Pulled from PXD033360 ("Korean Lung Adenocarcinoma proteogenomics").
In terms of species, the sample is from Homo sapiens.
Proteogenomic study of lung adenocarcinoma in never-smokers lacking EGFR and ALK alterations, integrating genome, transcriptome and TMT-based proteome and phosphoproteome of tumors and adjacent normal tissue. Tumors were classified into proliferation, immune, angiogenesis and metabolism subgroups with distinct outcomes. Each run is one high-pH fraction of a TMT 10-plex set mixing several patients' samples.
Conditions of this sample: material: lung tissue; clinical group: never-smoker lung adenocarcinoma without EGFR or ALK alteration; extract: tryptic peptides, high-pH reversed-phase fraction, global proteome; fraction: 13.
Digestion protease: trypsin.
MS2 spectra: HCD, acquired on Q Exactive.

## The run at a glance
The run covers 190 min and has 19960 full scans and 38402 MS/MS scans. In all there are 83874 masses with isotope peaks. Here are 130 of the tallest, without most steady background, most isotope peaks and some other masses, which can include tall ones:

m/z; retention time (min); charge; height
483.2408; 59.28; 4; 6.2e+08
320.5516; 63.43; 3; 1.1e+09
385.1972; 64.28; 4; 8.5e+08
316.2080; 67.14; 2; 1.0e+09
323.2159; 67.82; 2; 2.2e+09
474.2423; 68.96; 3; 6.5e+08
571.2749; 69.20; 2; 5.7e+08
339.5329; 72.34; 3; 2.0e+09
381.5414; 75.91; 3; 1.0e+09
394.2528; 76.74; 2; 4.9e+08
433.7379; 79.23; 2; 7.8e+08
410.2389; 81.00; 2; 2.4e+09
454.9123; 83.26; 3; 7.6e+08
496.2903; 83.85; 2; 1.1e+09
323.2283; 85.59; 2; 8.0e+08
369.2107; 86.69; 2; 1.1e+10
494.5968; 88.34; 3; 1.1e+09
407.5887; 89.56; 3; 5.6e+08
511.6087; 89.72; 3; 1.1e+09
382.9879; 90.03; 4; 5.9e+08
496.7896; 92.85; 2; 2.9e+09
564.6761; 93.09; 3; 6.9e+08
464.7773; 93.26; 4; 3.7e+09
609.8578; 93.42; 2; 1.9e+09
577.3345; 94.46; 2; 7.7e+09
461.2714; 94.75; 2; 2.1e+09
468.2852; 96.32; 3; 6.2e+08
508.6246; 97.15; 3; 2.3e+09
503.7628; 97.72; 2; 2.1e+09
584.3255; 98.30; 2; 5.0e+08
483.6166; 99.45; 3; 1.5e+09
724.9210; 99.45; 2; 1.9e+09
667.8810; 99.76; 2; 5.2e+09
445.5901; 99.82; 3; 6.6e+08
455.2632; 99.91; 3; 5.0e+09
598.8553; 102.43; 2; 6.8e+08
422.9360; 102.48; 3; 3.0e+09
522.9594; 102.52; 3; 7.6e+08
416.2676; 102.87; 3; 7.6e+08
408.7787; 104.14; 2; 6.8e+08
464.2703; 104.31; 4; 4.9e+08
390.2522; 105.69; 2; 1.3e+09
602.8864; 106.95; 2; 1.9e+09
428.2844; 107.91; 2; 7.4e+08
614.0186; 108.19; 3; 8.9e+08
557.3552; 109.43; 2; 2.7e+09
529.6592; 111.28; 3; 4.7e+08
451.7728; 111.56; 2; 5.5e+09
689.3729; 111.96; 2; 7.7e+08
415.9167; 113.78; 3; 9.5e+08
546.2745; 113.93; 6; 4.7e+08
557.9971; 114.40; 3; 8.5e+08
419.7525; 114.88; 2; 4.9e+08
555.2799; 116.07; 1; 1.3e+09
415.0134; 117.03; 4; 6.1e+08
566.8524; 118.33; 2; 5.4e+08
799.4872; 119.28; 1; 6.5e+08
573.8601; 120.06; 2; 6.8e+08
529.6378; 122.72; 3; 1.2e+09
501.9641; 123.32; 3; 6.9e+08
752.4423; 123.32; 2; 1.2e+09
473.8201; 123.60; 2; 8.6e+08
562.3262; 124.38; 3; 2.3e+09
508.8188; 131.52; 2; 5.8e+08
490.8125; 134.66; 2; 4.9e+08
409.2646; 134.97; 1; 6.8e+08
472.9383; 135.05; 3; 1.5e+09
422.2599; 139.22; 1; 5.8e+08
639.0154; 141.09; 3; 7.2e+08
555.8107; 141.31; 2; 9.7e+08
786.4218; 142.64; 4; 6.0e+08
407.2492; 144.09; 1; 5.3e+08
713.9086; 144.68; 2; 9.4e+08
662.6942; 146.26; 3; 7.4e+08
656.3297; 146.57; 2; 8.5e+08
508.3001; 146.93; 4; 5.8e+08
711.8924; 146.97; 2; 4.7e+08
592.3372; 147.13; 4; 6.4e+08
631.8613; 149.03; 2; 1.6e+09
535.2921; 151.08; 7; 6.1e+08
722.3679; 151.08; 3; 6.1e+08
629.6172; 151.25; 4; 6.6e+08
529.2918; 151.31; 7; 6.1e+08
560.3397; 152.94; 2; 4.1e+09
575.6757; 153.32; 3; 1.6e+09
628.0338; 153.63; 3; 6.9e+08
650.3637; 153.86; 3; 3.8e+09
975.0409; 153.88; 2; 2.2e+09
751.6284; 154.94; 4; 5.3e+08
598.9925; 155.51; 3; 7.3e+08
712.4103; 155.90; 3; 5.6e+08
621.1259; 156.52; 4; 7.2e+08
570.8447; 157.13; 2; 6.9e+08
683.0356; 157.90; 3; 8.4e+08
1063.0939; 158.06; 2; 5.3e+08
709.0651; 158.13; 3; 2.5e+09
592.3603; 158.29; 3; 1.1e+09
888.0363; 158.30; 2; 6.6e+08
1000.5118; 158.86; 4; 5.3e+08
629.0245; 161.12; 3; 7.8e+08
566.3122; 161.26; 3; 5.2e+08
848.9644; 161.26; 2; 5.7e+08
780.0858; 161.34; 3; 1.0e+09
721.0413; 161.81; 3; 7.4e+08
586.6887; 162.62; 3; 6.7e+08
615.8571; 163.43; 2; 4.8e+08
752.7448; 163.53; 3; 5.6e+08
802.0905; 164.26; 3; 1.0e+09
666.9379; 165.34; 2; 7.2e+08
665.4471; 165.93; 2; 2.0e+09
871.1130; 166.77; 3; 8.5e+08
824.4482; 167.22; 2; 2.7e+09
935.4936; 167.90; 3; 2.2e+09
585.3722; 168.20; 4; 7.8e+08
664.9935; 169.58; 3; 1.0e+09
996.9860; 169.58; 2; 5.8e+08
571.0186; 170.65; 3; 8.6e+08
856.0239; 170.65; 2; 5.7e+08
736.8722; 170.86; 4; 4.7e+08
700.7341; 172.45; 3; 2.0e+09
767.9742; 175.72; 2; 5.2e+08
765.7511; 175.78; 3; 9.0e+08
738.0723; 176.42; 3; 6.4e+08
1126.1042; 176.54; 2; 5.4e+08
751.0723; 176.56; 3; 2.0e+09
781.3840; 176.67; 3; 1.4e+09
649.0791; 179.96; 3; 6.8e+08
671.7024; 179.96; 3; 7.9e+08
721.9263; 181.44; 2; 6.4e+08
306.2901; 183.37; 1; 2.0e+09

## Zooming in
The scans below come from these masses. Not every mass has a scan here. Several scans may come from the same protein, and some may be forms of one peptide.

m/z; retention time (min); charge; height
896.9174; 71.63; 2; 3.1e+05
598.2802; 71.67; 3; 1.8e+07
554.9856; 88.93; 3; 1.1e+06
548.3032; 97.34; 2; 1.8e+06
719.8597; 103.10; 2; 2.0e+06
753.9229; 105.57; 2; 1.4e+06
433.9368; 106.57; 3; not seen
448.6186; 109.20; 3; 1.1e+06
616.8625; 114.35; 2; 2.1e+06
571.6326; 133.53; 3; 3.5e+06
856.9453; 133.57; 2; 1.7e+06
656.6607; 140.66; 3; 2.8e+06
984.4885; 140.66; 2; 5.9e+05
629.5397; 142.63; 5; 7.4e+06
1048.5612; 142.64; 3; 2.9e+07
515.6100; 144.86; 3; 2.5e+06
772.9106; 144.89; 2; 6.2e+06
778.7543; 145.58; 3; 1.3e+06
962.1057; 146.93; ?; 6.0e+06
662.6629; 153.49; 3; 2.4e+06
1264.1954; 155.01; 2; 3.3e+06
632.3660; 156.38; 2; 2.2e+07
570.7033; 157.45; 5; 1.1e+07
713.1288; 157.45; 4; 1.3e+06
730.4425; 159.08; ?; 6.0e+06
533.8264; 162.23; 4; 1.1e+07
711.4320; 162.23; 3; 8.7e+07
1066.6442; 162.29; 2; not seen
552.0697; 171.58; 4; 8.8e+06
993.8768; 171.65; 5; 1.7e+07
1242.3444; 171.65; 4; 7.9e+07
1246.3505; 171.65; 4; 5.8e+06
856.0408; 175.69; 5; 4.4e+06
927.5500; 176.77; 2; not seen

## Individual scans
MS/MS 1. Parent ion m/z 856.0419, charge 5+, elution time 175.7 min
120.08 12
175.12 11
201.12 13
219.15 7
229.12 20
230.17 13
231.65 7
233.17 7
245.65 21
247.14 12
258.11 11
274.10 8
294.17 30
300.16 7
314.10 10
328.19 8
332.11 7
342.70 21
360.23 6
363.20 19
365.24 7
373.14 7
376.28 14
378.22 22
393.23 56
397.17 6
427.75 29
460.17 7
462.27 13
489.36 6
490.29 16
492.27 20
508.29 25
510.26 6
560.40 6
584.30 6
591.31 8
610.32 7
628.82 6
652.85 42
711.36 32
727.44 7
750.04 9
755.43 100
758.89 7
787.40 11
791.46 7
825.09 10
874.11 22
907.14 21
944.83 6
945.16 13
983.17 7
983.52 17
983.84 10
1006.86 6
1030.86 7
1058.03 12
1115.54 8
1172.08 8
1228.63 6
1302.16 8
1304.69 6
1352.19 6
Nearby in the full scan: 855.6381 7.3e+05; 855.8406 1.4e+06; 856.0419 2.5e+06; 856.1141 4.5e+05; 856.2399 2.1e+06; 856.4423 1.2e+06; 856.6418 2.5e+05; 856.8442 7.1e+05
Peak labels:
175.12,y1
508.29,y4
1304.69,y11
652.85,y11++
758.89,y13++
591.31,y15+++
610.32,y16+++
711.36,y19+++
787.40,y21+++
825.09,y22+++
874.11,y23+++
907.14,y24+++
944.83,y25+++
983.17,y26+++
1006.86,y27+++
393.23,b1
490.29,b2
755.43,b5
1058.03,y19-NH3++
1115.54,y20-NH3++
1172.08,y21-NH3++
1228.63,y22-NH3++
1302.16,y23-NH3++
365.24,a1
727.44,a5
201.12,int VE-CO
219.15,int VF-CO
229.12,int VE
247.14,int VF
258.11,int DAA
274.10,int SDA
300.16,int AVE
314.10,int ESD-H2O
328.19,int DIV
332.11,int ESD
360.23,int IVF
363.20,int PPPA
373.14,int DAAD
462.27,int PPPAV
120.08,imm(F)
230.17,cleaved tag
945.16,y25+++ isotope
What it could be:
* [TMT6plex]-YPPPAVESDAADIVFLIDSSEGVRPDGFAHIRDFVSR at M+2 | probable

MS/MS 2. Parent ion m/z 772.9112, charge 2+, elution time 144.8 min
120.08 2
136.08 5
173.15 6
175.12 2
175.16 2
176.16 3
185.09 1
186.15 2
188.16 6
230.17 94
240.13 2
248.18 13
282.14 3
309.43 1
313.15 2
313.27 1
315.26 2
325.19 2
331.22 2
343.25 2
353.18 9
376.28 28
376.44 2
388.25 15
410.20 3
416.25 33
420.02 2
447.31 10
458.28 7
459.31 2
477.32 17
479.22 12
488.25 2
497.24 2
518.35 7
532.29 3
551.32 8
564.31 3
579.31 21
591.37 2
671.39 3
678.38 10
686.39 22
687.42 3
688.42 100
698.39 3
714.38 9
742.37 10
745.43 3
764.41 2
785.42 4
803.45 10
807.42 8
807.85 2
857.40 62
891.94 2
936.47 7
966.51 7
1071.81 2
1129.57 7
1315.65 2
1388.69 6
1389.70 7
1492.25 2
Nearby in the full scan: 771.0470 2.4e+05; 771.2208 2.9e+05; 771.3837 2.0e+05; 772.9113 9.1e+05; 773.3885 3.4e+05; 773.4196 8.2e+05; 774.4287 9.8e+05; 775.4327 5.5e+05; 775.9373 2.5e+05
Peak labels:
376.28,y1
477.32,y2
591.37,y3
688.42,y4
803.45,y5
966.51,y6
1129.57,y7
416.25,b1
579.31,b2
742.37,b3
857.40,b4
459.31,y2-H2O
671.39,y4-NH3
388.25,a1
551.32,a2
714.38,a3
313.15,int PNT
136.08,imm(Y)
230.17,cleaved tag
What it could be:
* [TMT6plex]-WYYDPNTK[TMT6plex] | confident

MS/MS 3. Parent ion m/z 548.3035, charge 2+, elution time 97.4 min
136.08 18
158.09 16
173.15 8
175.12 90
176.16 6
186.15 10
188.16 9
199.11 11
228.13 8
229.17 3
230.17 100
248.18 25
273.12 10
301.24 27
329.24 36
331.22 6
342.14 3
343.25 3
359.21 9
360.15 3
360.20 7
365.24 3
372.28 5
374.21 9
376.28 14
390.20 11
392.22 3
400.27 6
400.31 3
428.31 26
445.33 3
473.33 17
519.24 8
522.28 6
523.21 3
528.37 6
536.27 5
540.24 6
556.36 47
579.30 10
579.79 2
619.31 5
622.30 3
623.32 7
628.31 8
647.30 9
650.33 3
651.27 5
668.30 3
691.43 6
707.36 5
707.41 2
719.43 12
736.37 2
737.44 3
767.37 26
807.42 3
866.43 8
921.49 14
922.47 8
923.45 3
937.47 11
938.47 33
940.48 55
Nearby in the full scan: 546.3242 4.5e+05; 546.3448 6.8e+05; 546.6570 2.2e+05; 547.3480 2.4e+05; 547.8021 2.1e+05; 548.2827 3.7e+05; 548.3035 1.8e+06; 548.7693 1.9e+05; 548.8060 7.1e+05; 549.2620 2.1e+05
Peak labels:
175.12,y1
540.24,y4
668.30,y5
767.37,y6
329.24,b1
428.31,b2
556.36,b3
719.43,b4
921.49,b6
158.09,y1-NH3
273.12,y2-NH3
360.15,y3-NH3
523.21,y4-NH3
651.27,y5-NH3
301.24,a1
400.31,a2
528.37,a3
691.43,a4
228.13,int VQ
136.08,imm(Y)
230.17,cleaved tag
What it could be:
* [TMT6plex]-VVQYSDR | confident

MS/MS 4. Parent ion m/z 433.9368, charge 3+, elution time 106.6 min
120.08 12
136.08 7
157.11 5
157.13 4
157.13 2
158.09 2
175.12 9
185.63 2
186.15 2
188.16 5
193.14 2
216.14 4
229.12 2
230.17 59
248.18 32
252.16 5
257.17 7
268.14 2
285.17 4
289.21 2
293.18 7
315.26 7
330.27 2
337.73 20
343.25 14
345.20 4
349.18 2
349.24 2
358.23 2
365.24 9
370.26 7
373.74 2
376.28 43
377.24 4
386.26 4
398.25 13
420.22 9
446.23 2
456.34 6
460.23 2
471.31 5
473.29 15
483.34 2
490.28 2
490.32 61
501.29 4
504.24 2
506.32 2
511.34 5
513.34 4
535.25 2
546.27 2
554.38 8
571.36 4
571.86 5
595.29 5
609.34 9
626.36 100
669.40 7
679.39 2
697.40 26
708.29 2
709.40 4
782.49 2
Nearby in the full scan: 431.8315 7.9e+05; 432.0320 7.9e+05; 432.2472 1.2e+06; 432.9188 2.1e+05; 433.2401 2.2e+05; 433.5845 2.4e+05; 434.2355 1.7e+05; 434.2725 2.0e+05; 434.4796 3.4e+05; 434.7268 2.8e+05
Peak labels:
376.28,y1
490.32,y2
337.73,y4++
285.17,b2
398.25,b3
511.34,b4
626.36,b5
697.40,b6
473.29,y2-NH3
268.14,b2-NH3
609.34,b5-NH3
679.39,b6-H2O
257.17,a2
370.26,a3
483.34,a4
669.40,a6
229.12,int ID
230.17,cleaved tag
What it could be:
* RQIIDAINK[TMT6plex] | confident

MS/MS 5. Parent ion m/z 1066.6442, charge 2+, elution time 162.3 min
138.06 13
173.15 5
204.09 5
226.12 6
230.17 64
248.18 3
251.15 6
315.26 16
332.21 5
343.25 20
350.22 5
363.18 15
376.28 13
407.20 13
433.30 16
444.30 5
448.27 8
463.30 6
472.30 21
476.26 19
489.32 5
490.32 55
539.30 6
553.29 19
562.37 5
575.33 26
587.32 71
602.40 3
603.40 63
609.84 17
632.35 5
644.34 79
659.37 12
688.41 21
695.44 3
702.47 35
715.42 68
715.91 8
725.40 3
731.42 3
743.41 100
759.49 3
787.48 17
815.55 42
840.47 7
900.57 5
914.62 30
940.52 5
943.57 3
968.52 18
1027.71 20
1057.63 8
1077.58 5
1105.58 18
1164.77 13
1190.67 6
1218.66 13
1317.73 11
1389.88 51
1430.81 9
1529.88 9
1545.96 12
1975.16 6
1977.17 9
Peak labels:
376.28,y1
433.30,y2
490.32,y3
603.40,y4
702.47,y5
815.55,y6
914.62,y7
1027.71,y8
1164.77,y9
1389.88,y11
695.44,y11++
1545.96,y13
343.25,b1
472.30,b2
587.32,b3
644.34,b4
743.41,b5
840.47,b6
968.52,b7
1105.58,b8
553.29,b8++
1218.66,b9
609.84,b9++
1317.73,b10
659.37,b10++
1430.81,b11
715.91,b11++
1529.88,b12
725.40,b5-H2O
315.26,a1
444.30,a2
715.42,a5
940.52,a7
1077.58,a8
1190.67,a9
1057.63,p-H2O++
226.12,int PQ
251.15,int HL
350.22,int HLV
363.18,int PQH
463.30,int HLVL
476.26,int PQHL
575.33,int PQHLV
688.41,int PQHLVL
230.17,cleaved tag
What it could be:
* [TMT6plex]-IEDGVPQHLVLVLGGK[TMT6plex] | confident

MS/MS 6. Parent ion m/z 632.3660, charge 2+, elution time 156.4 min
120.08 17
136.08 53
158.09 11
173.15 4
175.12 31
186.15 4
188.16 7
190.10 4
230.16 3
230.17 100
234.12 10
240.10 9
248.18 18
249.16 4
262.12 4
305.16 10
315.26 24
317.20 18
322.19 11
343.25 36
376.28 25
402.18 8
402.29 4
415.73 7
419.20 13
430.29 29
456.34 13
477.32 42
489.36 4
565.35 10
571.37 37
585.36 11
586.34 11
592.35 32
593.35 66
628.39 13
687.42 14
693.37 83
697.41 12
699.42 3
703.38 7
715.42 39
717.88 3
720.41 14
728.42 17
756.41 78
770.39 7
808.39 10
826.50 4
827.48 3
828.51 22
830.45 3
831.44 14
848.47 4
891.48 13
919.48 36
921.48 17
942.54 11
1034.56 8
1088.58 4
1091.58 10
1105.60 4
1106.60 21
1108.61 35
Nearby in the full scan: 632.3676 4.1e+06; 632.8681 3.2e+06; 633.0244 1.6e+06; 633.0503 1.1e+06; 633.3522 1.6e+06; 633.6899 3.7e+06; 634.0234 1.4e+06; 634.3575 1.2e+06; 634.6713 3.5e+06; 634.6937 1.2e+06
Peak labels:
175.12,y1
322.19,y2
693.37,y6
808.39,y7
921.48,y8
343.25,b1
456.34,b2
571.37,b3
628.39,b4
715.42,b5
828.51,b6
942.54,b7
158.09,y1-NH3
305.16,y2-NH3
419.20,y3-NH3
697.41,b5-H2O
315.26,a1
687.42,a5
120.08,imm(F)
230.17,cleaved tag
What it could be:
* [TMT6plex]-LLDGSINFR | confident

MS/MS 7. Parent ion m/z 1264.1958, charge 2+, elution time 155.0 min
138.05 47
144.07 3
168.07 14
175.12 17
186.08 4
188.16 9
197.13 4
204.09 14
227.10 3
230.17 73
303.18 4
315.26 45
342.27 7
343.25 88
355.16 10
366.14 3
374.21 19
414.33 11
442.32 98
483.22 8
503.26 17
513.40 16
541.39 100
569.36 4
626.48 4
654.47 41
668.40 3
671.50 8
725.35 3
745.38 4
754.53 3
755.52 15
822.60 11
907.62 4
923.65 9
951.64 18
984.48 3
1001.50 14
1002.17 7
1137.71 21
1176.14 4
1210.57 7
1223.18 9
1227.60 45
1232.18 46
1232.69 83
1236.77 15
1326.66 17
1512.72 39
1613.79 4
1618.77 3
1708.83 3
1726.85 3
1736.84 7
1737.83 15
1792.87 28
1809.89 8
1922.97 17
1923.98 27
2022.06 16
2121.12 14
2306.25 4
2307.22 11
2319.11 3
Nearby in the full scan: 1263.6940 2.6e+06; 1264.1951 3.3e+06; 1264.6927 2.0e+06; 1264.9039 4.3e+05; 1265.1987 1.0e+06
Peak labels:
175.12,y1
303.18,y2
374.21,y3
503.26,y4
745.38,y6
1001.50,y8
1227.60,y10
1326.66,y11
1512.72,y13
1613.79,y14
1726.85,y15
343.25,b1
442.32,b2
541.39,b3
654.47,b4
984.48,y8-NH3
1210.57,y10-NH3
1708.83,y15-H2O
1809.89,y16-CH4SO
1922.97,y17-CH4SO
2022.06,y18-CH4SO
2121.12,y19-CH4SO
951.64,b7-CH4SO
1137.71,b9-CH4SO
1236.77,b10-CH4SO
315.26,a1
414.33,a2
513.40,a3
626.48,a4
1232.18,p-CH4SO++
197.13,int VP
227.10,int PE
355.16,int PEQ
483.22,int PEQQ
725.35,int PEQQLE
230.17,cleaved tag
1232.69,p-CH4SO++ isotope
1923.98,y17-CH4SO isotope
What it could be:
* [TMT6plex]-IVVLM[Oxidation]LTGEVPEQQLEEAQR | probable

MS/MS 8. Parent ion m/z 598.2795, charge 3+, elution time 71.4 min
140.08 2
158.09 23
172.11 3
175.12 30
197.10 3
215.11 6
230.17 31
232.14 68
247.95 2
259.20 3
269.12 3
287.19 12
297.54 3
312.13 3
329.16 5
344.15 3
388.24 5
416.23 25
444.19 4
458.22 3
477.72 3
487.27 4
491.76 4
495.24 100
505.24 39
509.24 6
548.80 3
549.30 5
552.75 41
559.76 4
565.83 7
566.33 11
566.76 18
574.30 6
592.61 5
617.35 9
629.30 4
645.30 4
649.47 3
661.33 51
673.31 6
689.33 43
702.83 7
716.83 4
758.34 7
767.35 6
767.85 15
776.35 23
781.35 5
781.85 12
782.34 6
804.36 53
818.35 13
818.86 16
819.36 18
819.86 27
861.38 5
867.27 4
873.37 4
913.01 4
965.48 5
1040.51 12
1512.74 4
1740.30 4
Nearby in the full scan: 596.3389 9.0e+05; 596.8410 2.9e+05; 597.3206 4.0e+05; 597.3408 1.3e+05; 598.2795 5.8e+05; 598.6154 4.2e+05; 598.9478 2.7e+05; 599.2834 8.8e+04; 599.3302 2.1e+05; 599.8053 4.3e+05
Peak labels:
175.12,y1
232.14,y2
505.24,y5
661.33,y7
776.35,y8
495.24,y10++
552.75,y11++
287.19,b1
416.23,b2
574.30,b4
689.33,b5
804.36,b6
861.38,b7
509.24,b8++
566.76,b9++
673.31,b12++
716.83,b13++
781.35,b14++
158.09,y1-NH3
215.11,y2-NH3
344.15,y3-NH3
758.34,y8-H2O
458.22,y9-NH3++
259.20,a1
388.24,a2
329.16,int DGR
444.19,int DDGR
230.17,cleaved tag
What it could be:
* [TMT6plex]-GETGDDGRDGVGSEGR | confident

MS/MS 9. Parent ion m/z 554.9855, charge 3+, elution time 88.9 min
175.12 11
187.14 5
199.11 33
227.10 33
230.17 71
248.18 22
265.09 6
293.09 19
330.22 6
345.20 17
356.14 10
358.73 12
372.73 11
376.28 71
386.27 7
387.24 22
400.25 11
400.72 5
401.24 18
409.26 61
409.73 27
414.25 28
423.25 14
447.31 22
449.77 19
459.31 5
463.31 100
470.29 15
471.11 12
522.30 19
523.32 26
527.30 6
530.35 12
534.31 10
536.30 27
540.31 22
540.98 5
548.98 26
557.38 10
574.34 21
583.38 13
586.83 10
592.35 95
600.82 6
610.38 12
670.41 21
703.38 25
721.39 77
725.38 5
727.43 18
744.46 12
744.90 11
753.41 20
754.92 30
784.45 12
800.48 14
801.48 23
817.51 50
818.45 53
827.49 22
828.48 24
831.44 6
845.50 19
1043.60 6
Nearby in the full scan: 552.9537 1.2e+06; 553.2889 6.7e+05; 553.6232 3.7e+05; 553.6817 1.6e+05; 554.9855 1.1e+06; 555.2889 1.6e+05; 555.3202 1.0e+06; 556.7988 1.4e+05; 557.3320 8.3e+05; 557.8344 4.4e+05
Peak labels:
376.28,y1
463.31,y2
592.35,y3
721.39,y4
818.45,y5
409.73,y5++
386.27,b1
744.46,b5
372.73,b5++
845.50,b6
423.25,b6++
536.30,b8++
600.82,b9++
574.34,y3-H2O
703.38,y4-H2O
400.72,y5-H2O++
470.29,b2-NH3
583.38,b3-NH3
670.41,b4-NH3
727.43,b5-NH3
827.49,b6-H2O
828.48,b6-NH3
414.25,b6-H2O++
527.30,b8-H2O++
817.51,a6
548.98,p-H2O+++
199.11,int TP
227.10,int PE
356.14,int PEE
230.17,cleaved tag
What it could be:
* [TMT6plex]-RTLSGTPEESK[TMT6plex] | confident

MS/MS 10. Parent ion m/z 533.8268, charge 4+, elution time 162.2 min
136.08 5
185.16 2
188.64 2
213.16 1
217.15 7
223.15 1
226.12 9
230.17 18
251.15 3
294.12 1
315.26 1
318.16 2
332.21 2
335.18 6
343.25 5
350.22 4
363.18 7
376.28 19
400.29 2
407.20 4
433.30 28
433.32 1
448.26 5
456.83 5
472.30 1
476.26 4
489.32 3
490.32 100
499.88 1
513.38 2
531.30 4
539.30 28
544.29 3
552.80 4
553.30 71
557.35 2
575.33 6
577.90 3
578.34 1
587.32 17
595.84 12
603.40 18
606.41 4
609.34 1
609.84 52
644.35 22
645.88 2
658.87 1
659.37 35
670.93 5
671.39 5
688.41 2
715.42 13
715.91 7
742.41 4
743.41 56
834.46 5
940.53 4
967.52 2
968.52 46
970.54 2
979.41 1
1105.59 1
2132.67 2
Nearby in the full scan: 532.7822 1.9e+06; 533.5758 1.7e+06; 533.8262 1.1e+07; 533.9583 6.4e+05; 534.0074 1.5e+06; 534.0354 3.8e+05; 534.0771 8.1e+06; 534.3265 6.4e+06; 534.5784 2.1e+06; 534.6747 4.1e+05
The same neutral mass as scan 5, in a different charge state and at about the same time. The peaks in common include that scan's b8++, b9++, b10++, b11++, y1, y2, y3 and y4.
Peak labels:
376.28,y1
188.64,y1++
433.30,y2
217.15,y2++
490.32,y3
603.40,y4
448.26,y15++++
343.25,b1
472.30,b2
587.32,b3
644.35,b4
743.41,b5
968.52,b7
1105.59,b8
553.30,b8++
609.84,b9++
659.37,b10++
715.91,b11++
544.29,b8-H2O++
315.26,a1
715.42,a5
940.53,a7
185.16,int LV-CO
213.16,int LV
223.15,int HL-CO
226.12,int PQ
251.15,int HL
350.22,int HLV
363.18,int PQH
476.26,int PQHL
575.33,int PQHLV
688.41,int PQHLVL
230.17,cleaved tag
What it could be:
* [TMT6plex]-IEDGVPQHLVLVLGGK[TMT6plex] | confident

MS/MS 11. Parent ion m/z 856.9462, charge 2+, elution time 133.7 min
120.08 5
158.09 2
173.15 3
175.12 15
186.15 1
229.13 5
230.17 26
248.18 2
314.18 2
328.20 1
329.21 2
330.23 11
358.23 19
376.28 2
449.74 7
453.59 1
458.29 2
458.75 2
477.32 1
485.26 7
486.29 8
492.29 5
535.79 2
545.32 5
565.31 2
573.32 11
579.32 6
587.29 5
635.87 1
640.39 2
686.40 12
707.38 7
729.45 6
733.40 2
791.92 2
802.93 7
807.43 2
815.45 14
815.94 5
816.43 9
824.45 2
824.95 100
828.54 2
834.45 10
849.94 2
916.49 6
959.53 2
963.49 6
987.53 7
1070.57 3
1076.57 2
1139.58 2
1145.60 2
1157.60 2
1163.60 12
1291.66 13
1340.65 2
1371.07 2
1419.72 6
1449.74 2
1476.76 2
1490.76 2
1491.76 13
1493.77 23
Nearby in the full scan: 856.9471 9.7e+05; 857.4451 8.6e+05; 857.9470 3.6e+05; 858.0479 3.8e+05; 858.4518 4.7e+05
Peak labels:
175.12,y1
492.29,y4
579.32,y5
358.23,b1
486.29,b2
573.32,b3
686.40,b4
815.45,b5
916.49,b6
987.53,b7
158.09,y1-NH3
229.13,y2-NH3
328.20,y3-NH3
733.40,y7-CH4SO
834.45,y8-CH4SO
963.49,y9-CH4SO
1076.57,y10-CH4SO
1163.60,y11-CH4SO
1291.66,y12-CH4SO
1070.57,b8-CH4SO
1157.60,b9-CH4SO
330.23,a1
458.29,a2
545.32,a3
959.53,a7
824.95,p-CH4SO++
120.08,imm(F)
230.17,cleaved tag
What it could be:
* [TMT6plex]-QQSLETAM[Oxidation]SFVAR | confident

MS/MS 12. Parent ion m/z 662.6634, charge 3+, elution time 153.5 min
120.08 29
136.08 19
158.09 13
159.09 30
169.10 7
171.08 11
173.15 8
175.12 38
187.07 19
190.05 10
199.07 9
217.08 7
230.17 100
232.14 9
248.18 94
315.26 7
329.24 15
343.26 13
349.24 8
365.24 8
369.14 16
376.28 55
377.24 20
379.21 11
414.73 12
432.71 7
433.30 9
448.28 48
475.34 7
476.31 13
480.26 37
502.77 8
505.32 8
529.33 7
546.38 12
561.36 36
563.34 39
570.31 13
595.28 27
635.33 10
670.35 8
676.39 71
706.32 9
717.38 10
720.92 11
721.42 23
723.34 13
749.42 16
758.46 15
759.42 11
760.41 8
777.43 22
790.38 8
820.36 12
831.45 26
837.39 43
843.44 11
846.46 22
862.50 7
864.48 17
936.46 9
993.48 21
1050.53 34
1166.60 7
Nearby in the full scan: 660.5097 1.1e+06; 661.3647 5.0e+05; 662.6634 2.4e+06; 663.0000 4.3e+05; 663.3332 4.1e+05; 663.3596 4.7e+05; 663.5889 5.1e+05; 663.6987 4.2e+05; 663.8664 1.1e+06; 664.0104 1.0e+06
Peak labels:
175.12,y1
232.14,y2
379.21,y3
480.26,y4
595.28,y5
723.34,y6
837.39,y7
936.46,y8
993.48,y9
377.24,b1
448.28,b2
561.36,b3
676.39,b4
777.43,b5
1050.53,b8
158.09,y1-NH3
706.32,y6-NH3
820.36,y7-NH3
759.42,b5-H2O
846.46,b6-H2O
349.24,a1
187.07,int EG
199.07,int DT-H2O
217.08,int DT
120.08,imm(F)
230.17,cleaved tag
What it could be:
* [TMT6plex]-FALDTSEGVNQDTFGR | confident

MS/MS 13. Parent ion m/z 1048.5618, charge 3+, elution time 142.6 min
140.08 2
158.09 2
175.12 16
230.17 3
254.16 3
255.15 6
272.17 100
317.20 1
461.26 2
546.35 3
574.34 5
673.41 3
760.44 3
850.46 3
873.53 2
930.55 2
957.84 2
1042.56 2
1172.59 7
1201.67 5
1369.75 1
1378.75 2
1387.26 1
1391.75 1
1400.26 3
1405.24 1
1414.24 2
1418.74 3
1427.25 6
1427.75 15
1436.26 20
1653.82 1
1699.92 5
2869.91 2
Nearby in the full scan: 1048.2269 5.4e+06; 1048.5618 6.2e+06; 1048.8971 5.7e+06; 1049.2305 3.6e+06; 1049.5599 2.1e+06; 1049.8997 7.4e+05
Peak labels:
175.12,y1
272.17,y2
317.20,b1
461.26,b3
574.34,b4
673.41,b5
760.44,b6
873.53,b7
930.55,b8
1201.67,b11
1699.92,b15
850.46,b15++
1378.75,b24++
1436.26,b25++
158.09,y1-NH3
254.16,y2-H2O
255.15,y2-NH3
1427.25,b25-H2O++
1427.75,b25-NH3++
546.35,a4
1042.56,p-NH3+++
230.17,cleaved tag
What it could be:
* [TMT6plex]-SSGIVSLGVGDRNIDRTELQTITNDPR at M+1 | probable

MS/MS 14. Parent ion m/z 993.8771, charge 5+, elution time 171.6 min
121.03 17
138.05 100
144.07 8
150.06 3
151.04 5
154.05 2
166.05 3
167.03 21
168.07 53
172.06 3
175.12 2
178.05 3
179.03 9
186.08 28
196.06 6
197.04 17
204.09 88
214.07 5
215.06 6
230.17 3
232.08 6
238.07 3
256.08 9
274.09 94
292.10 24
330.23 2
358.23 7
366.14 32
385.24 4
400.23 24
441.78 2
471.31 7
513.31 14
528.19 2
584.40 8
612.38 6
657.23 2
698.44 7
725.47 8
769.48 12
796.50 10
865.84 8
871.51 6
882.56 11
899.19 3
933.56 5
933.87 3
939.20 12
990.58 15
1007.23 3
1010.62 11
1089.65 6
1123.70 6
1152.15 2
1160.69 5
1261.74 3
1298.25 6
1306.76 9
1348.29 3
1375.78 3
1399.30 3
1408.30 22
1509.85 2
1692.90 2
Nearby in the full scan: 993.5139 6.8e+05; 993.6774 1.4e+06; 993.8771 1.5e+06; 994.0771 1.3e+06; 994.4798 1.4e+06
Peak labels:
175.12,y1
400.23,y4
513.31,y5
612.38,y6
725.47,y7
796.50,y8
933.56,y9
990.58,y10
1089.65,y11
1160.69,y12
1261.74,y13
1375.78,y14
358.23,b1
471.31,b2
584.40,b3
698.44,b4
769.48,b5
882.56,b6
1010.62,b7
1123.70,b8
330.23,a1
138.05,ox HexNAc fragment
144.07,ox HexNAc fragment
168.07,ox HexNAc-2H2O
186.08,ox HexNAc-H2O
204.09,ox HexNAc
366.14,ox HexHexNAc
528.19,ox Hex2HexNAc
871.51,Y0+++
939.20,Y1+++
1306.76,Y0++
1408.30,Y1++
1509.85,Y2++
230.17,cleaved tag
What it could be:
* [TMT6plex]-QLINALQINNTAVGHALVLPAGR carrying about 2353 Da of N-glycan of unsettled composition | probable

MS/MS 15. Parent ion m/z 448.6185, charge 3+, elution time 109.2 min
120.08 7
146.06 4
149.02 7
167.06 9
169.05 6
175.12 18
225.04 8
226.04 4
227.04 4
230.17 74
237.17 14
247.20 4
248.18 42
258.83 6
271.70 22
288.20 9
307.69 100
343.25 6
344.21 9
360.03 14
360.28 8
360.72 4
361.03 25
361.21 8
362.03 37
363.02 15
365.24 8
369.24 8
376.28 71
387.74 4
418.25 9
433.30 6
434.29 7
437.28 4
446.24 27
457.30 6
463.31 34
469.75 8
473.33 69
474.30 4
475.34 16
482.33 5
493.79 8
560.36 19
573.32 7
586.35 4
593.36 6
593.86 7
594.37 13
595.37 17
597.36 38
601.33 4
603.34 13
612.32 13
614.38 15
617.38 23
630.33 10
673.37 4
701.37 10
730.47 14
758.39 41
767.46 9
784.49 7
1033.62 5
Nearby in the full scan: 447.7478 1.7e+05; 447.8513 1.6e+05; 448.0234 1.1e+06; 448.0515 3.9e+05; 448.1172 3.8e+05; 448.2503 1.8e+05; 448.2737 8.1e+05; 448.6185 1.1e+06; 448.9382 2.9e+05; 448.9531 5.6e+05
Peak labels:
376.28,y1
463.31,y2
560.36,y3
617.38,y4
730.47,y5
614.38,b3
307.69,b3++
784.49,b5
482.33,b2-NH3
597.36,b3-NH3
767.46,b5-NH3
230.17,cleaved tag
What it could be:
* [TMT6plex]-RLN[Deamidated]IGPSK[TMT6plex] | confident

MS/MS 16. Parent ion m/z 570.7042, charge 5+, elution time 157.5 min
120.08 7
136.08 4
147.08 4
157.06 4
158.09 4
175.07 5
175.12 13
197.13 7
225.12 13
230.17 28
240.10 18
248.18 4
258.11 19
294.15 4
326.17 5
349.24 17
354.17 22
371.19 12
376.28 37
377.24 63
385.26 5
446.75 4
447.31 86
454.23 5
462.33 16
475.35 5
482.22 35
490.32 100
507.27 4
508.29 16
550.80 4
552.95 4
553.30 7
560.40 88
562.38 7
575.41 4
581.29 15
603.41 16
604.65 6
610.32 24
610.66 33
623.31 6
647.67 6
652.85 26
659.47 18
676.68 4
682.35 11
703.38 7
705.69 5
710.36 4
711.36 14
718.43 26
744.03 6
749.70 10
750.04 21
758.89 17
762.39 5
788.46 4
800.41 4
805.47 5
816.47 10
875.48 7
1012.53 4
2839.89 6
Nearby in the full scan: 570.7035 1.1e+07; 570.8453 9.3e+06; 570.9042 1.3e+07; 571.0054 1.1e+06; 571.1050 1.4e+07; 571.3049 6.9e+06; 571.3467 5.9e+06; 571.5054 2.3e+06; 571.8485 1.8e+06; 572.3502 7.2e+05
Peak labels:
175.12,y1
508.29,y4
623.31,y5
446.75,y7++
550.80,y9++
652.85,y11++
710.36,y12++
758.89,y13++
610.32,y16+++
682.35,y18+++
711.36,y19+++
749.70,y20+++
377.24,b1
490.32,b2
603.41,b3
718.43,b4
805.47,b5
158.09,y1-NH3
762.39,y6-NH3
875.48,y7-NH3
1012.53,y8-NH3
349.24,a1
462.33,a2
575.41,a3
147.08,int SS-CO
157.06,int SS-H2O
175.07,int SS
120.08,imm(F)
230.17,cleaved tag
610.66,y16+++ isotope
750.04,y20+++ isotope
What it could be:
* [TMT6plex]-FLIDSSEGVRPDGFAHIRDFVSR | confident

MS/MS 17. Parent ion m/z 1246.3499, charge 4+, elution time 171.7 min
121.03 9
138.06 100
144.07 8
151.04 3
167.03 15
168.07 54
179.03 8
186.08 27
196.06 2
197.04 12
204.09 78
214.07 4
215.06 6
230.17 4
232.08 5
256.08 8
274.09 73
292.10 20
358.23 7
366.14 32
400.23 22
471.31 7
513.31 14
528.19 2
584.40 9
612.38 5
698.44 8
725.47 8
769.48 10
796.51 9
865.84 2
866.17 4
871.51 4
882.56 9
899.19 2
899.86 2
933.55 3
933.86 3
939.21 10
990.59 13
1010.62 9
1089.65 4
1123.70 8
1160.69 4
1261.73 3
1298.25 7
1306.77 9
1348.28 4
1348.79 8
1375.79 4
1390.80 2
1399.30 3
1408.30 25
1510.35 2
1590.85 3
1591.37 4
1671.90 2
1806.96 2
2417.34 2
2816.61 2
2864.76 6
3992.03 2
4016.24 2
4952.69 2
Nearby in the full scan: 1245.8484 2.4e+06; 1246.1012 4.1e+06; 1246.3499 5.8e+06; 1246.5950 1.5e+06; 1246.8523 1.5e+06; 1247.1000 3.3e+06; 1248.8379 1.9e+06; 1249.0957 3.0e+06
Peak labels:
400.23,y4
513.31,y5
612.38,y6
725.47,y7
796.51,y8
990.59,y10
1089.65,y11
1160.69,y12
1261.73,y13
1375.79,y14
358.23,b1
471.31,b2
584.40,b3
698.44,b4
769.48,b5
882.56,b6
1010.62,b7
1123.70,b8
138.06,ox HexNAc fragment
144.07,ox HexNAc fragment
168.07,ox HexNAc-2H2O
186.08,ox HexNAc-H2O
204.09,ox HexNAc
274.09,ox NeuAc-H2O
292.10,ox NeuAc
366.14,ox HexHexNAc
528.19,ox Hex2HexNAc
871.51,Y0+++
939.21,Y1+++
1306.77,Y0++
1408.30,Y1++
1671.90,Y4++
230.17,cleaved tag
What it could be:
* [TMT6plex]-QLINALQINNTAVGHALVLPAGR, glycosylated (about 2368 Da of glycan, composition uncertain), taking the precursor as the M+2 isotope peak | probable

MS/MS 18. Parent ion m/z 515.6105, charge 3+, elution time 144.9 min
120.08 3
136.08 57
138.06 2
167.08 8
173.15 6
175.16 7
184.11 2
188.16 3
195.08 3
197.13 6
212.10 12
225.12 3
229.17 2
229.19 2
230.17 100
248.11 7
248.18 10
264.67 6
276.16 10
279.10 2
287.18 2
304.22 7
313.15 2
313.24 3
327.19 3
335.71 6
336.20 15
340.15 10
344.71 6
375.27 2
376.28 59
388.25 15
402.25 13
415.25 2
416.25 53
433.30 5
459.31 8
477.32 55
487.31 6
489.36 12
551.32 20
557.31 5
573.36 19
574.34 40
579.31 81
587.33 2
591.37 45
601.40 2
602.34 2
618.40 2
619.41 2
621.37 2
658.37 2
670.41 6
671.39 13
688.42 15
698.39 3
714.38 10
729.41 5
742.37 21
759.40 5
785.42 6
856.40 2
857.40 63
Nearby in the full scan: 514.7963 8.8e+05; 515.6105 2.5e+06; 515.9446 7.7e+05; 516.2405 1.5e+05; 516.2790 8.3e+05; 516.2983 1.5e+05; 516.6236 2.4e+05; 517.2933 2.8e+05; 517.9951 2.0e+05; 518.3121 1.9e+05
The same neutral mass as scan 2, in a different charge state and at about the same time. Recurring here: that scan's b1, b2, b3, b4, y1, y2, y3 and y4.
Peak labels:
376.28,y1
477.32,y2
591.37,y3
688.42,y4
344.71,y4++
416.25,b1
579.31,b2
742.37,b3
857.40,b4
459.31,y2-H2O
573.36,y3-H2O
574.34,y3-NH3
287.18,y3-H2O++
670.41,y4-H2O
671.39,y4-NH3
335.71,y4-H2O++
336.20,y4-NH3++
388.25,a1
551.32,a2
714.38,a3
184.11,int PN-CO
212.10,int PN
279.10,int YD
313.15,int PNT
136.08,imm(Y)
230.17,cleaved tag
What it could be:
* [TMT6plex]-WYYDPNTK[TMT6plex] | confident

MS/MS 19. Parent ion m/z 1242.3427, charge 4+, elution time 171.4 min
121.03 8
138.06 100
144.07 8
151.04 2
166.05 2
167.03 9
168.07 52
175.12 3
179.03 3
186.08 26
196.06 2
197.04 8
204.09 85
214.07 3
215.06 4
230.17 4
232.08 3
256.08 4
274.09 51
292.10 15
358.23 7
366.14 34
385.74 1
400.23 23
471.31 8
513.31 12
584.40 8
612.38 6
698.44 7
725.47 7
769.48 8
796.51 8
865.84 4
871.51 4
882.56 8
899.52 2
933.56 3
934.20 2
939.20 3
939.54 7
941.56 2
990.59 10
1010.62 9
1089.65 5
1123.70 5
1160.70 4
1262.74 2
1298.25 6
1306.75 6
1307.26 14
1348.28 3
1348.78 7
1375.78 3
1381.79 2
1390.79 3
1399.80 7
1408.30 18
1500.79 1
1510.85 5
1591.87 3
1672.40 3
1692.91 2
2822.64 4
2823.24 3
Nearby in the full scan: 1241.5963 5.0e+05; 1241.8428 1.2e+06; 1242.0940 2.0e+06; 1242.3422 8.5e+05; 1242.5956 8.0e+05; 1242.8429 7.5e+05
Peak labels:
175.12,y1
400.23,y4
513.31,y5
612.38,y6
725.47,y7
796.51,y8
933.56,y9
990.59,y10
1089.65,y11
1160.70,y12
1375.78,y14
358.23,b1
471.31,b2
584.40,b3
698.44,b4
769.48,b5
882.56,b6
1010.62,b7
1123.70,b8
138.06,ox HexNAc fragment
144.07,ox HexNAc fragment
168.07,ox HexNAc-2H2O
186.08,ox HexNAc-H2O
204.09,ox HexNAc
366.14,ox HexHexNAc
871.51,Y0+++
939.20,Y1+++
1306.75,Y0++
1408.30,Y1++
230.17,cleaved tag
939.54,Y1+++ isotope
1307.26,Y0++ isotope
What it could be:
* [TMT6plex]-QLINALQINNTAVGHALVLPAGR carrying about 2353 Da of N-glycan of unsettled composition, taking the precursor as the M+1 isotope peak | probable

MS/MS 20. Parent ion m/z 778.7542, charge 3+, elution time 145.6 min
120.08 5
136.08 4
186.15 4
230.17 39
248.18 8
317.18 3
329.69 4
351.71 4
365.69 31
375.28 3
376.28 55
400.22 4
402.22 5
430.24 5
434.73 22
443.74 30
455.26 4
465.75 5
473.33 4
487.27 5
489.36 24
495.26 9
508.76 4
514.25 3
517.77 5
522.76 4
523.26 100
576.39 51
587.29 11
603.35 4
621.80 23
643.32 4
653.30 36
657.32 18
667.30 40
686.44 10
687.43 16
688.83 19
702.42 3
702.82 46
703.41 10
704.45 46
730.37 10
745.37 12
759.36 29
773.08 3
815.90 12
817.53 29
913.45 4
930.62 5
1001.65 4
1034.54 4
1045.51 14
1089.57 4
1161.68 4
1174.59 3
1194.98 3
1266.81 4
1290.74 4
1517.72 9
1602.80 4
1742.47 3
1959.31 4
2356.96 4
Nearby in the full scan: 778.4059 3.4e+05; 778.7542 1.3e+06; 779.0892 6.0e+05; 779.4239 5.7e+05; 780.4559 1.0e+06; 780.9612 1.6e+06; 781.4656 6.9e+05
Peak labels:
376.28,y1
489.36,y2
576.39,y3
704.45,y4
817.53,y5
930.62,y6
1001.65,y7
1161.68,y8
402.22,b2
730.37,b5
365.69,b5++
465.75,b7++
1045.51,b8
523.26,b8++
587.29,b9++
667.30,b10++
702.82,b11++
1517.72,b12
759.36,b12++
815.90,b13++
686.44,y4-H2O
687.43,y4-NH3
913.45,b7-NH3
514.25,b8-H2O++
773.08,p-NH3+++
230.17,cleaved tag
What it could be:
* [TMT6plex]-GN[Deamidated]RGDSIDQC[Carbamidomethyl]ALIQSIK[TMT6plex] | confident

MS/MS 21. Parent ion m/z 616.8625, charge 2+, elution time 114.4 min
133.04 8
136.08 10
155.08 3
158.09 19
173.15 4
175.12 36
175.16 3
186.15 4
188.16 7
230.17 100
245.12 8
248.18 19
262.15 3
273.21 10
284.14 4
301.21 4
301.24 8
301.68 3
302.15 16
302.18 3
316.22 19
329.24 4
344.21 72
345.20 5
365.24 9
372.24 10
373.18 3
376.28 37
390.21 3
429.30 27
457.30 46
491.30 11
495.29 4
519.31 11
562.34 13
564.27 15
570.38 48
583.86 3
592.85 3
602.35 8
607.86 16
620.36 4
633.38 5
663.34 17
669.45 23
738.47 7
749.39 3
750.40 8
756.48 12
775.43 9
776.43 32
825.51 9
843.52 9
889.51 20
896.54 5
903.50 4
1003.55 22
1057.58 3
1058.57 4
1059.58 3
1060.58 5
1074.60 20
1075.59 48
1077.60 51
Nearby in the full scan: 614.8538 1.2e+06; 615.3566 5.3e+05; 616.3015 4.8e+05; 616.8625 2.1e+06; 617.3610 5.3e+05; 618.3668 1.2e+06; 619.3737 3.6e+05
Peak labels:
175.12,y1
262.15,y2
390.21,y4
564.27,y6
663.34,y7
776.43,y8
889.51,y9
344.21,b1
457.30,b2
570.38,b3
669.45,b4
756.48,b5
843.52,b6
158.09,y1-NH3
245.12,y2-NH3
302.15,y3-NH3
373.18,y4-NH3
738.47,b5-H2O
825.51,b6-H2O
896.54,b7-H2O
316.22,a1
429.30,a2
607.86,p-H2O++
230.17,cleaved tag
What it could be:
* [TMT6plex]-NILVSSAGSR | confident

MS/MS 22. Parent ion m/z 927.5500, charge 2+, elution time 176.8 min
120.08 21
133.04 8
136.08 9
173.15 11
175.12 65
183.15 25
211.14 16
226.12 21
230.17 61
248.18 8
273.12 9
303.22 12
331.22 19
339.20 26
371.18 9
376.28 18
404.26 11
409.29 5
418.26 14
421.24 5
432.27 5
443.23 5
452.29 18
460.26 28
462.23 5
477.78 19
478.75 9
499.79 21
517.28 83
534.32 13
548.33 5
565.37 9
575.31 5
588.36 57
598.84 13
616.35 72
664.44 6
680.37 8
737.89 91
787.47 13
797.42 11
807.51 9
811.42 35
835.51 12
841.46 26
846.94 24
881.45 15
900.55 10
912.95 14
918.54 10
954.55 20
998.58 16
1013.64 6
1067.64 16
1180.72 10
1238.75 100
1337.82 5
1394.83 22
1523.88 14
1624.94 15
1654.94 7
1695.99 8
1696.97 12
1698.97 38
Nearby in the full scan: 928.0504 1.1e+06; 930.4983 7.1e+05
Peak labels:
175.12,y1
462.23,y4
575.31,y5
787.47,y7
900.55,y8
1013.64,y9
1238.75,y11
1337.82,y12
1394.83,y13
1523.88,y14
331.22,b1
460.26,b2
517.28,b3
616.35,b4
841.46,b6
954.55,b7
1067.64,b8
1180.72,b9
273.12,y2-NH3
303.22,a1
432.27,a2
588.36,a4
918.54,p-H2O++
226.12,int PQ
339.20,int PQL
452.29,int PQLL
565.37,int PQLLI
664.44,int PQLLIV
230.17,cleaved tag
What it could be:
* [TMT6plex]-TEGVPQLLIVLTADR | confident

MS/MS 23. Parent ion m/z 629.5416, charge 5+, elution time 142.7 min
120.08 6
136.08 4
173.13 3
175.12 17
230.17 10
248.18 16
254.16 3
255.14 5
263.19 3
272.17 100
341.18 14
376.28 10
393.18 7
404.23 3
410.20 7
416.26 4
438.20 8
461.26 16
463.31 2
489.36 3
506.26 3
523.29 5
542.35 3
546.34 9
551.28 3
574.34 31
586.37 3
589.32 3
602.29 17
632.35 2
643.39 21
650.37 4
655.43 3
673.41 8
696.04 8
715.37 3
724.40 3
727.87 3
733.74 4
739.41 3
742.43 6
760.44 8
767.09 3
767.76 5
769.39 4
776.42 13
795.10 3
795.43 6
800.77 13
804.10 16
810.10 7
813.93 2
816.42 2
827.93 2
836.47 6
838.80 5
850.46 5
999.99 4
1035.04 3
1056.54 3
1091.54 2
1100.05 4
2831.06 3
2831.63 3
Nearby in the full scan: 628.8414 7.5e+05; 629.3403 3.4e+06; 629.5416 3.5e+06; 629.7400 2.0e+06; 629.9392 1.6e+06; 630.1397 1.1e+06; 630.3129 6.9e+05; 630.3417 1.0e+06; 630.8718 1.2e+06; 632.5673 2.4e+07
Peak labels:
175.12,y1
272.17,y2
602.29,y5
715.37,y6
816.42,y7
404.23,b2
461.26,b3
574.34,b4
673.41,b5
760.44,b6
850.46,b15++
696.04,b18+++
733.74,b19+++
776.42,b20+++
810.10,b21+++
254.16,y2-H2O
255.14,y2-NH3
827.93,y14-NH3++
742.43,b6-H2O
1035.04,b18-NH3++
546.34,a4
230.17,cleaved tag
What it could be:
* [TMT6plex]-SSGIVSLGVGDRNIDRTELQTITNDPR at M+1 | confident

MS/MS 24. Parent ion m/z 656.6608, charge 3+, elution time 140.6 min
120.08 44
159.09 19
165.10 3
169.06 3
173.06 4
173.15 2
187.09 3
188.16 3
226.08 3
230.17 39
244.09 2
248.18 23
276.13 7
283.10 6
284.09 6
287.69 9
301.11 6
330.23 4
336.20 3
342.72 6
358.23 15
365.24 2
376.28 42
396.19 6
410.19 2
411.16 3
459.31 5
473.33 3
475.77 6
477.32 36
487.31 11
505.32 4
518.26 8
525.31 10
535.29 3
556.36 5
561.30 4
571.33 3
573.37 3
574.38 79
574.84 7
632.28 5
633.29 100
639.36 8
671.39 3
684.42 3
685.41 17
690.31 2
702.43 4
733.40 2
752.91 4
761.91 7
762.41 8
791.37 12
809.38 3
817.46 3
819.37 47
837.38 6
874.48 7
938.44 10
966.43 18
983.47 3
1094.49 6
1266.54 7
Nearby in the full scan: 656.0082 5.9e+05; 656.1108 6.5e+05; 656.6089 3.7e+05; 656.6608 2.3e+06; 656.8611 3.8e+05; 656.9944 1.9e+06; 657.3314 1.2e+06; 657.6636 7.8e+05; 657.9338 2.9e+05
Peak labels:
376.28,y1
477.32,y2
574.38,y3
287.69,y3++
702.43,y4
817.46,y5
874.48,y6
358.23,b1
518.26,b2
633.29,b3
819.37,b4
966.43,b5
1094.49,b6
1266.54,b8
459.31,y2-H2O
556.36,y3-H2O
684.42,y4-H2O
685.41,y4-NH3
342.72,y4-H2O++
330.23,a1
791.37,a4
938.44,a5
173.06,int GD
244.09,int DQ
276.13,int FQ
301.11,int QGD
120.08,imm(F)
159.09,imm(W)
230.17,cleaved tag
What it could be:
* [TMT6plex]-QC[Carbamidomethyl]DWFQGDQPTK[TMT6plex] | confident

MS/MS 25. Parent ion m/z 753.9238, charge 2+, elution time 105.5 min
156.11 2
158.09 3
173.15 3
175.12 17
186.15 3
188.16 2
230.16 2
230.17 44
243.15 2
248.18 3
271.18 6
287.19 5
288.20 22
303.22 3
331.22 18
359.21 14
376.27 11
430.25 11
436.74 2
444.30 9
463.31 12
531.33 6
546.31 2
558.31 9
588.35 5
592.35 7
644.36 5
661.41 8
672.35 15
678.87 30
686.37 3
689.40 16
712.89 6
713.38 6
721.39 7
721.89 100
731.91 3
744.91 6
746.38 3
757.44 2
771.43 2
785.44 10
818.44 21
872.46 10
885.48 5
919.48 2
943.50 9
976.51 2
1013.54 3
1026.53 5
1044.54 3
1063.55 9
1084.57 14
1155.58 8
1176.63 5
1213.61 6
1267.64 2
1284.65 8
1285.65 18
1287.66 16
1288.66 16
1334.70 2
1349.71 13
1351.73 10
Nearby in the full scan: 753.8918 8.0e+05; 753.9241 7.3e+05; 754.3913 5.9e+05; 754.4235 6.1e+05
Compared with scan 9, the neutral mass is about 156.10 Da lighter. Recurring here: scan 9's y1, y2, y3, y4 and y5. Shifted by that mass: that scan's b5 to 588.35 (b4 here), b6 to 689.40 (b5 here).
Peak labels:
376.27,y1
463.31,y2
592.35,y3
721.39,y4
818.44,y5
976.51,y7
1063.55,y8
1176.63,y9
331.22,b1
444.30,b2
531.33,b3
588.35,b4
689.40,b5
1044.54,b8
1026.53,b8-H2O
303.22,a1
661.41,a5
744.91,p-H2O++
230.17,cleaved tag
What it could be:
* [TMT6plex]-TLSGTPEESK[TMT6plex] | confident

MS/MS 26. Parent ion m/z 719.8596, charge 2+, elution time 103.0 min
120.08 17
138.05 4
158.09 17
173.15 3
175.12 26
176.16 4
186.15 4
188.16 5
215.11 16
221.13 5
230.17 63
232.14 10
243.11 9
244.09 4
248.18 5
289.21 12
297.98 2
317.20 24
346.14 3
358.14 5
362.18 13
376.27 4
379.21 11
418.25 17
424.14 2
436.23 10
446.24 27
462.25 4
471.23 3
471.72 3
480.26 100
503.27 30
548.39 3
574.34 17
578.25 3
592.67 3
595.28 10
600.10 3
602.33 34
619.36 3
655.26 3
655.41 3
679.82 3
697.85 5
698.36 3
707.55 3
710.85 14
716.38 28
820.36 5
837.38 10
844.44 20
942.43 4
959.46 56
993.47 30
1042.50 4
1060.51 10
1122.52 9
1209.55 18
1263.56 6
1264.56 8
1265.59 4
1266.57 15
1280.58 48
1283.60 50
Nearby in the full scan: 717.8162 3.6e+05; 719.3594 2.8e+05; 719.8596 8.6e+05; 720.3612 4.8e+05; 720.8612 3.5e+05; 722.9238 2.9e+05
Relative to scan 12, this peptide measures about 547.26 Da lighter. Recurring here: that scan's y1, y2, y3, y4, y5, y7 and y9. Shifted by that mass: scan 12's b8 to 503.27 (b3 here).
Peak labels:
175.12,y1
232.14,y2
379.21,y3
480.26,y4
595.28,y5
837.38,y7
993.47,y9
1122.52,y10
317.20,b1
446.24,b2
503.27,b3
602.33,b4
716.38,b5
844.44,b6
959.46,b7
1060.51,b8
158.09,y1-NH3
215.11,y2-NH3
462.25,y4-H2O
578.25,y5-NH3
820.36,y7-NH3
698.36,b5-H2O
942.43,b7-NH3
1042.50,b8-H2O
289.21,a1
418.25,a2
574.34,a4
710.85,p-H2O++
243.11,int NQ
244.09,int QD
358.14,int NQD
120.08,imm(F)
230.17,cleaved tag
What it could be:
* [TMT6plex]-SEGVNQDTFGR | confident

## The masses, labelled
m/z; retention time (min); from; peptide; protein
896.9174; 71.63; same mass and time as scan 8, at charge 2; [TMT6plex]-GETGDDGRDGVGSEGR; COL6A3
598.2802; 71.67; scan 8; [TMT6plex]-GETGDDGRDGVGSEGR; COL6A3
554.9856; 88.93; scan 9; [TMT6plex]-RTLSGTPEESK[TMT6plex]; a variant or close relative of COL6A3
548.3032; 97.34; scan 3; [TMT6plex]-VVQYSDR; COL6A3
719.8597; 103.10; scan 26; [TMT6plex]-SEGVNQDTFGR; COL6A3
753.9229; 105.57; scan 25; [TMT6plex]-TLSGTPEESK[TMT6plex]; a variant or close relative of COL6A3
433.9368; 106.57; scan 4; RQIIDAINK[TMT6plex]; COL6A3
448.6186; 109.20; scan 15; [TMT6plex]-RLN[Deamidated]IGPSK[TMT6plex]; COL6A3
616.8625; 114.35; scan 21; [TMT6plex]-NILVSSAGSR; COL6A3
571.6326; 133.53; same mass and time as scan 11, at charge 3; [TMT6plex]-QQSLETAM[Oxidation]SFVAR; COL6A3
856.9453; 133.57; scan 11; [TMT6plex]-QQSLETAM[Oxidation]SFVAR; COL6A3
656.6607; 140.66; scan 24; [TMT6plex]-QC[Carbamidomethyl]DWFQGDQPTK[TMT6plex]; COL6A3
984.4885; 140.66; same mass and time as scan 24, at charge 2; [TMT6plex]-QC[Carbamidomethyl]DWFQGDQPTK[TMT6plex]; COL6A3
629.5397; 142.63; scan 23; [TMT6plex]-SSGIVSLGVGDRNIDRTELQTITNDPR at M+1; COL6A3
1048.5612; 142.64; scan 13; [TMT6plex]-SSGIVSLGVGDRNIDRTELQTITNDPR at M+1; COL6A3
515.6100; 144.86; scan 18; [TMT6plex]-WYYDPNTK[TMT6plex]; COL6A3
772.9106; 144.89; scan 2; [TMT6plex]-WYYDPNTK[TMT6plex]; COL6A3
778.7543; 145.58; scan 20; [TMT6plex]-GN[Deamidated]RGDSIDQC[Carbamidomethyl]ALIQSIK[TMT6plex]; COL6A3
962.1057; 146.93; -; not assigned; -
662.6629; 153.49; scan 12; [TMT6plex]-FALDTSEGVNQDTFGR; COL6A3
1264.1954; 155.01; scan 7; [TMT6plex]-IVVLM[Oxidation]LTGEVPEQQLEEAQR; COL6A3
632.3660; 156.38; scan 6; [TMT6plex]-LLDGSINFR; COL6A3
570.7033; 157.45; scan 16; [TMT6plex]-FLIDSSEGVRPDGFAHIRDFVSR; COL6A3
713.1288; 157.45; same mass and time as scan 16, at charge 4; [TMT6plex]-FLIDSSEGVRPDGFAHIRDFVSR; COL6A3
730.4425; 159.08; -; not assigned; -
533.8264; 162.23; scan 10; [TMT6plex]-IEDGVPQHLVLVLGGK[TMT6plex]; COL6A3
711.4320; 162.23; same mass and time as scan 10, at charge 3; [TMT6plex]-IEDGVPQHLVLVLGGK[TMT6plex]; COL6A3
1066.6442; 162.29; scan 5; [TMT6plex]-IEDGVPQHLVLVLGGK[TMT6plex]; COL6A3
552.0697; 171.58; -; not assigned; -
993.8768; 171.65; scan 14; [TMT6plex]-QLINALQINNTAVGHALVLPAGR plus an N-glycan near 2353 Da; its composition is open; COL6A3
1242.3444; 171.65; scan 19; [TMT6plex]-QLINALQINNTAVGHALVLPAGR, glycosylated (about 2353 Da of glycan, composition uncertain), taking the precursor as the M+1 isotope peak; COL6A3
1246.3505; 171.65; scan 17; [TMT6plex]-QLINALQINNTAVGHALVLPAGR carrying about 2368 Da of N-glycan of unsettled composition, taking the precursor as the M+2 isotope peak; COL6A3
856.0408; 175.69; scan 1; [TMT6plex]-YPPPAVESDAADIVFLIDSSEGVRPDGFAHIRDFVSR at M+2; COL6A3
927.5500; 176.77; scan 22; [TMT6plex]-TEGVPQLLIVLTADR; COL6A3

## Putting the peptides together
- Scans 1, 2, 3, 4, 5, 6, 7, 8, 9, 10, 11, 12, 13, 14, 15, 16, 17, 18, 19, 20, 21, 22, 23, 24, 25 and 26: 21 peptides of Collagen alpha-3(VI) chain (COL6A3, P12111) or of its close relatives.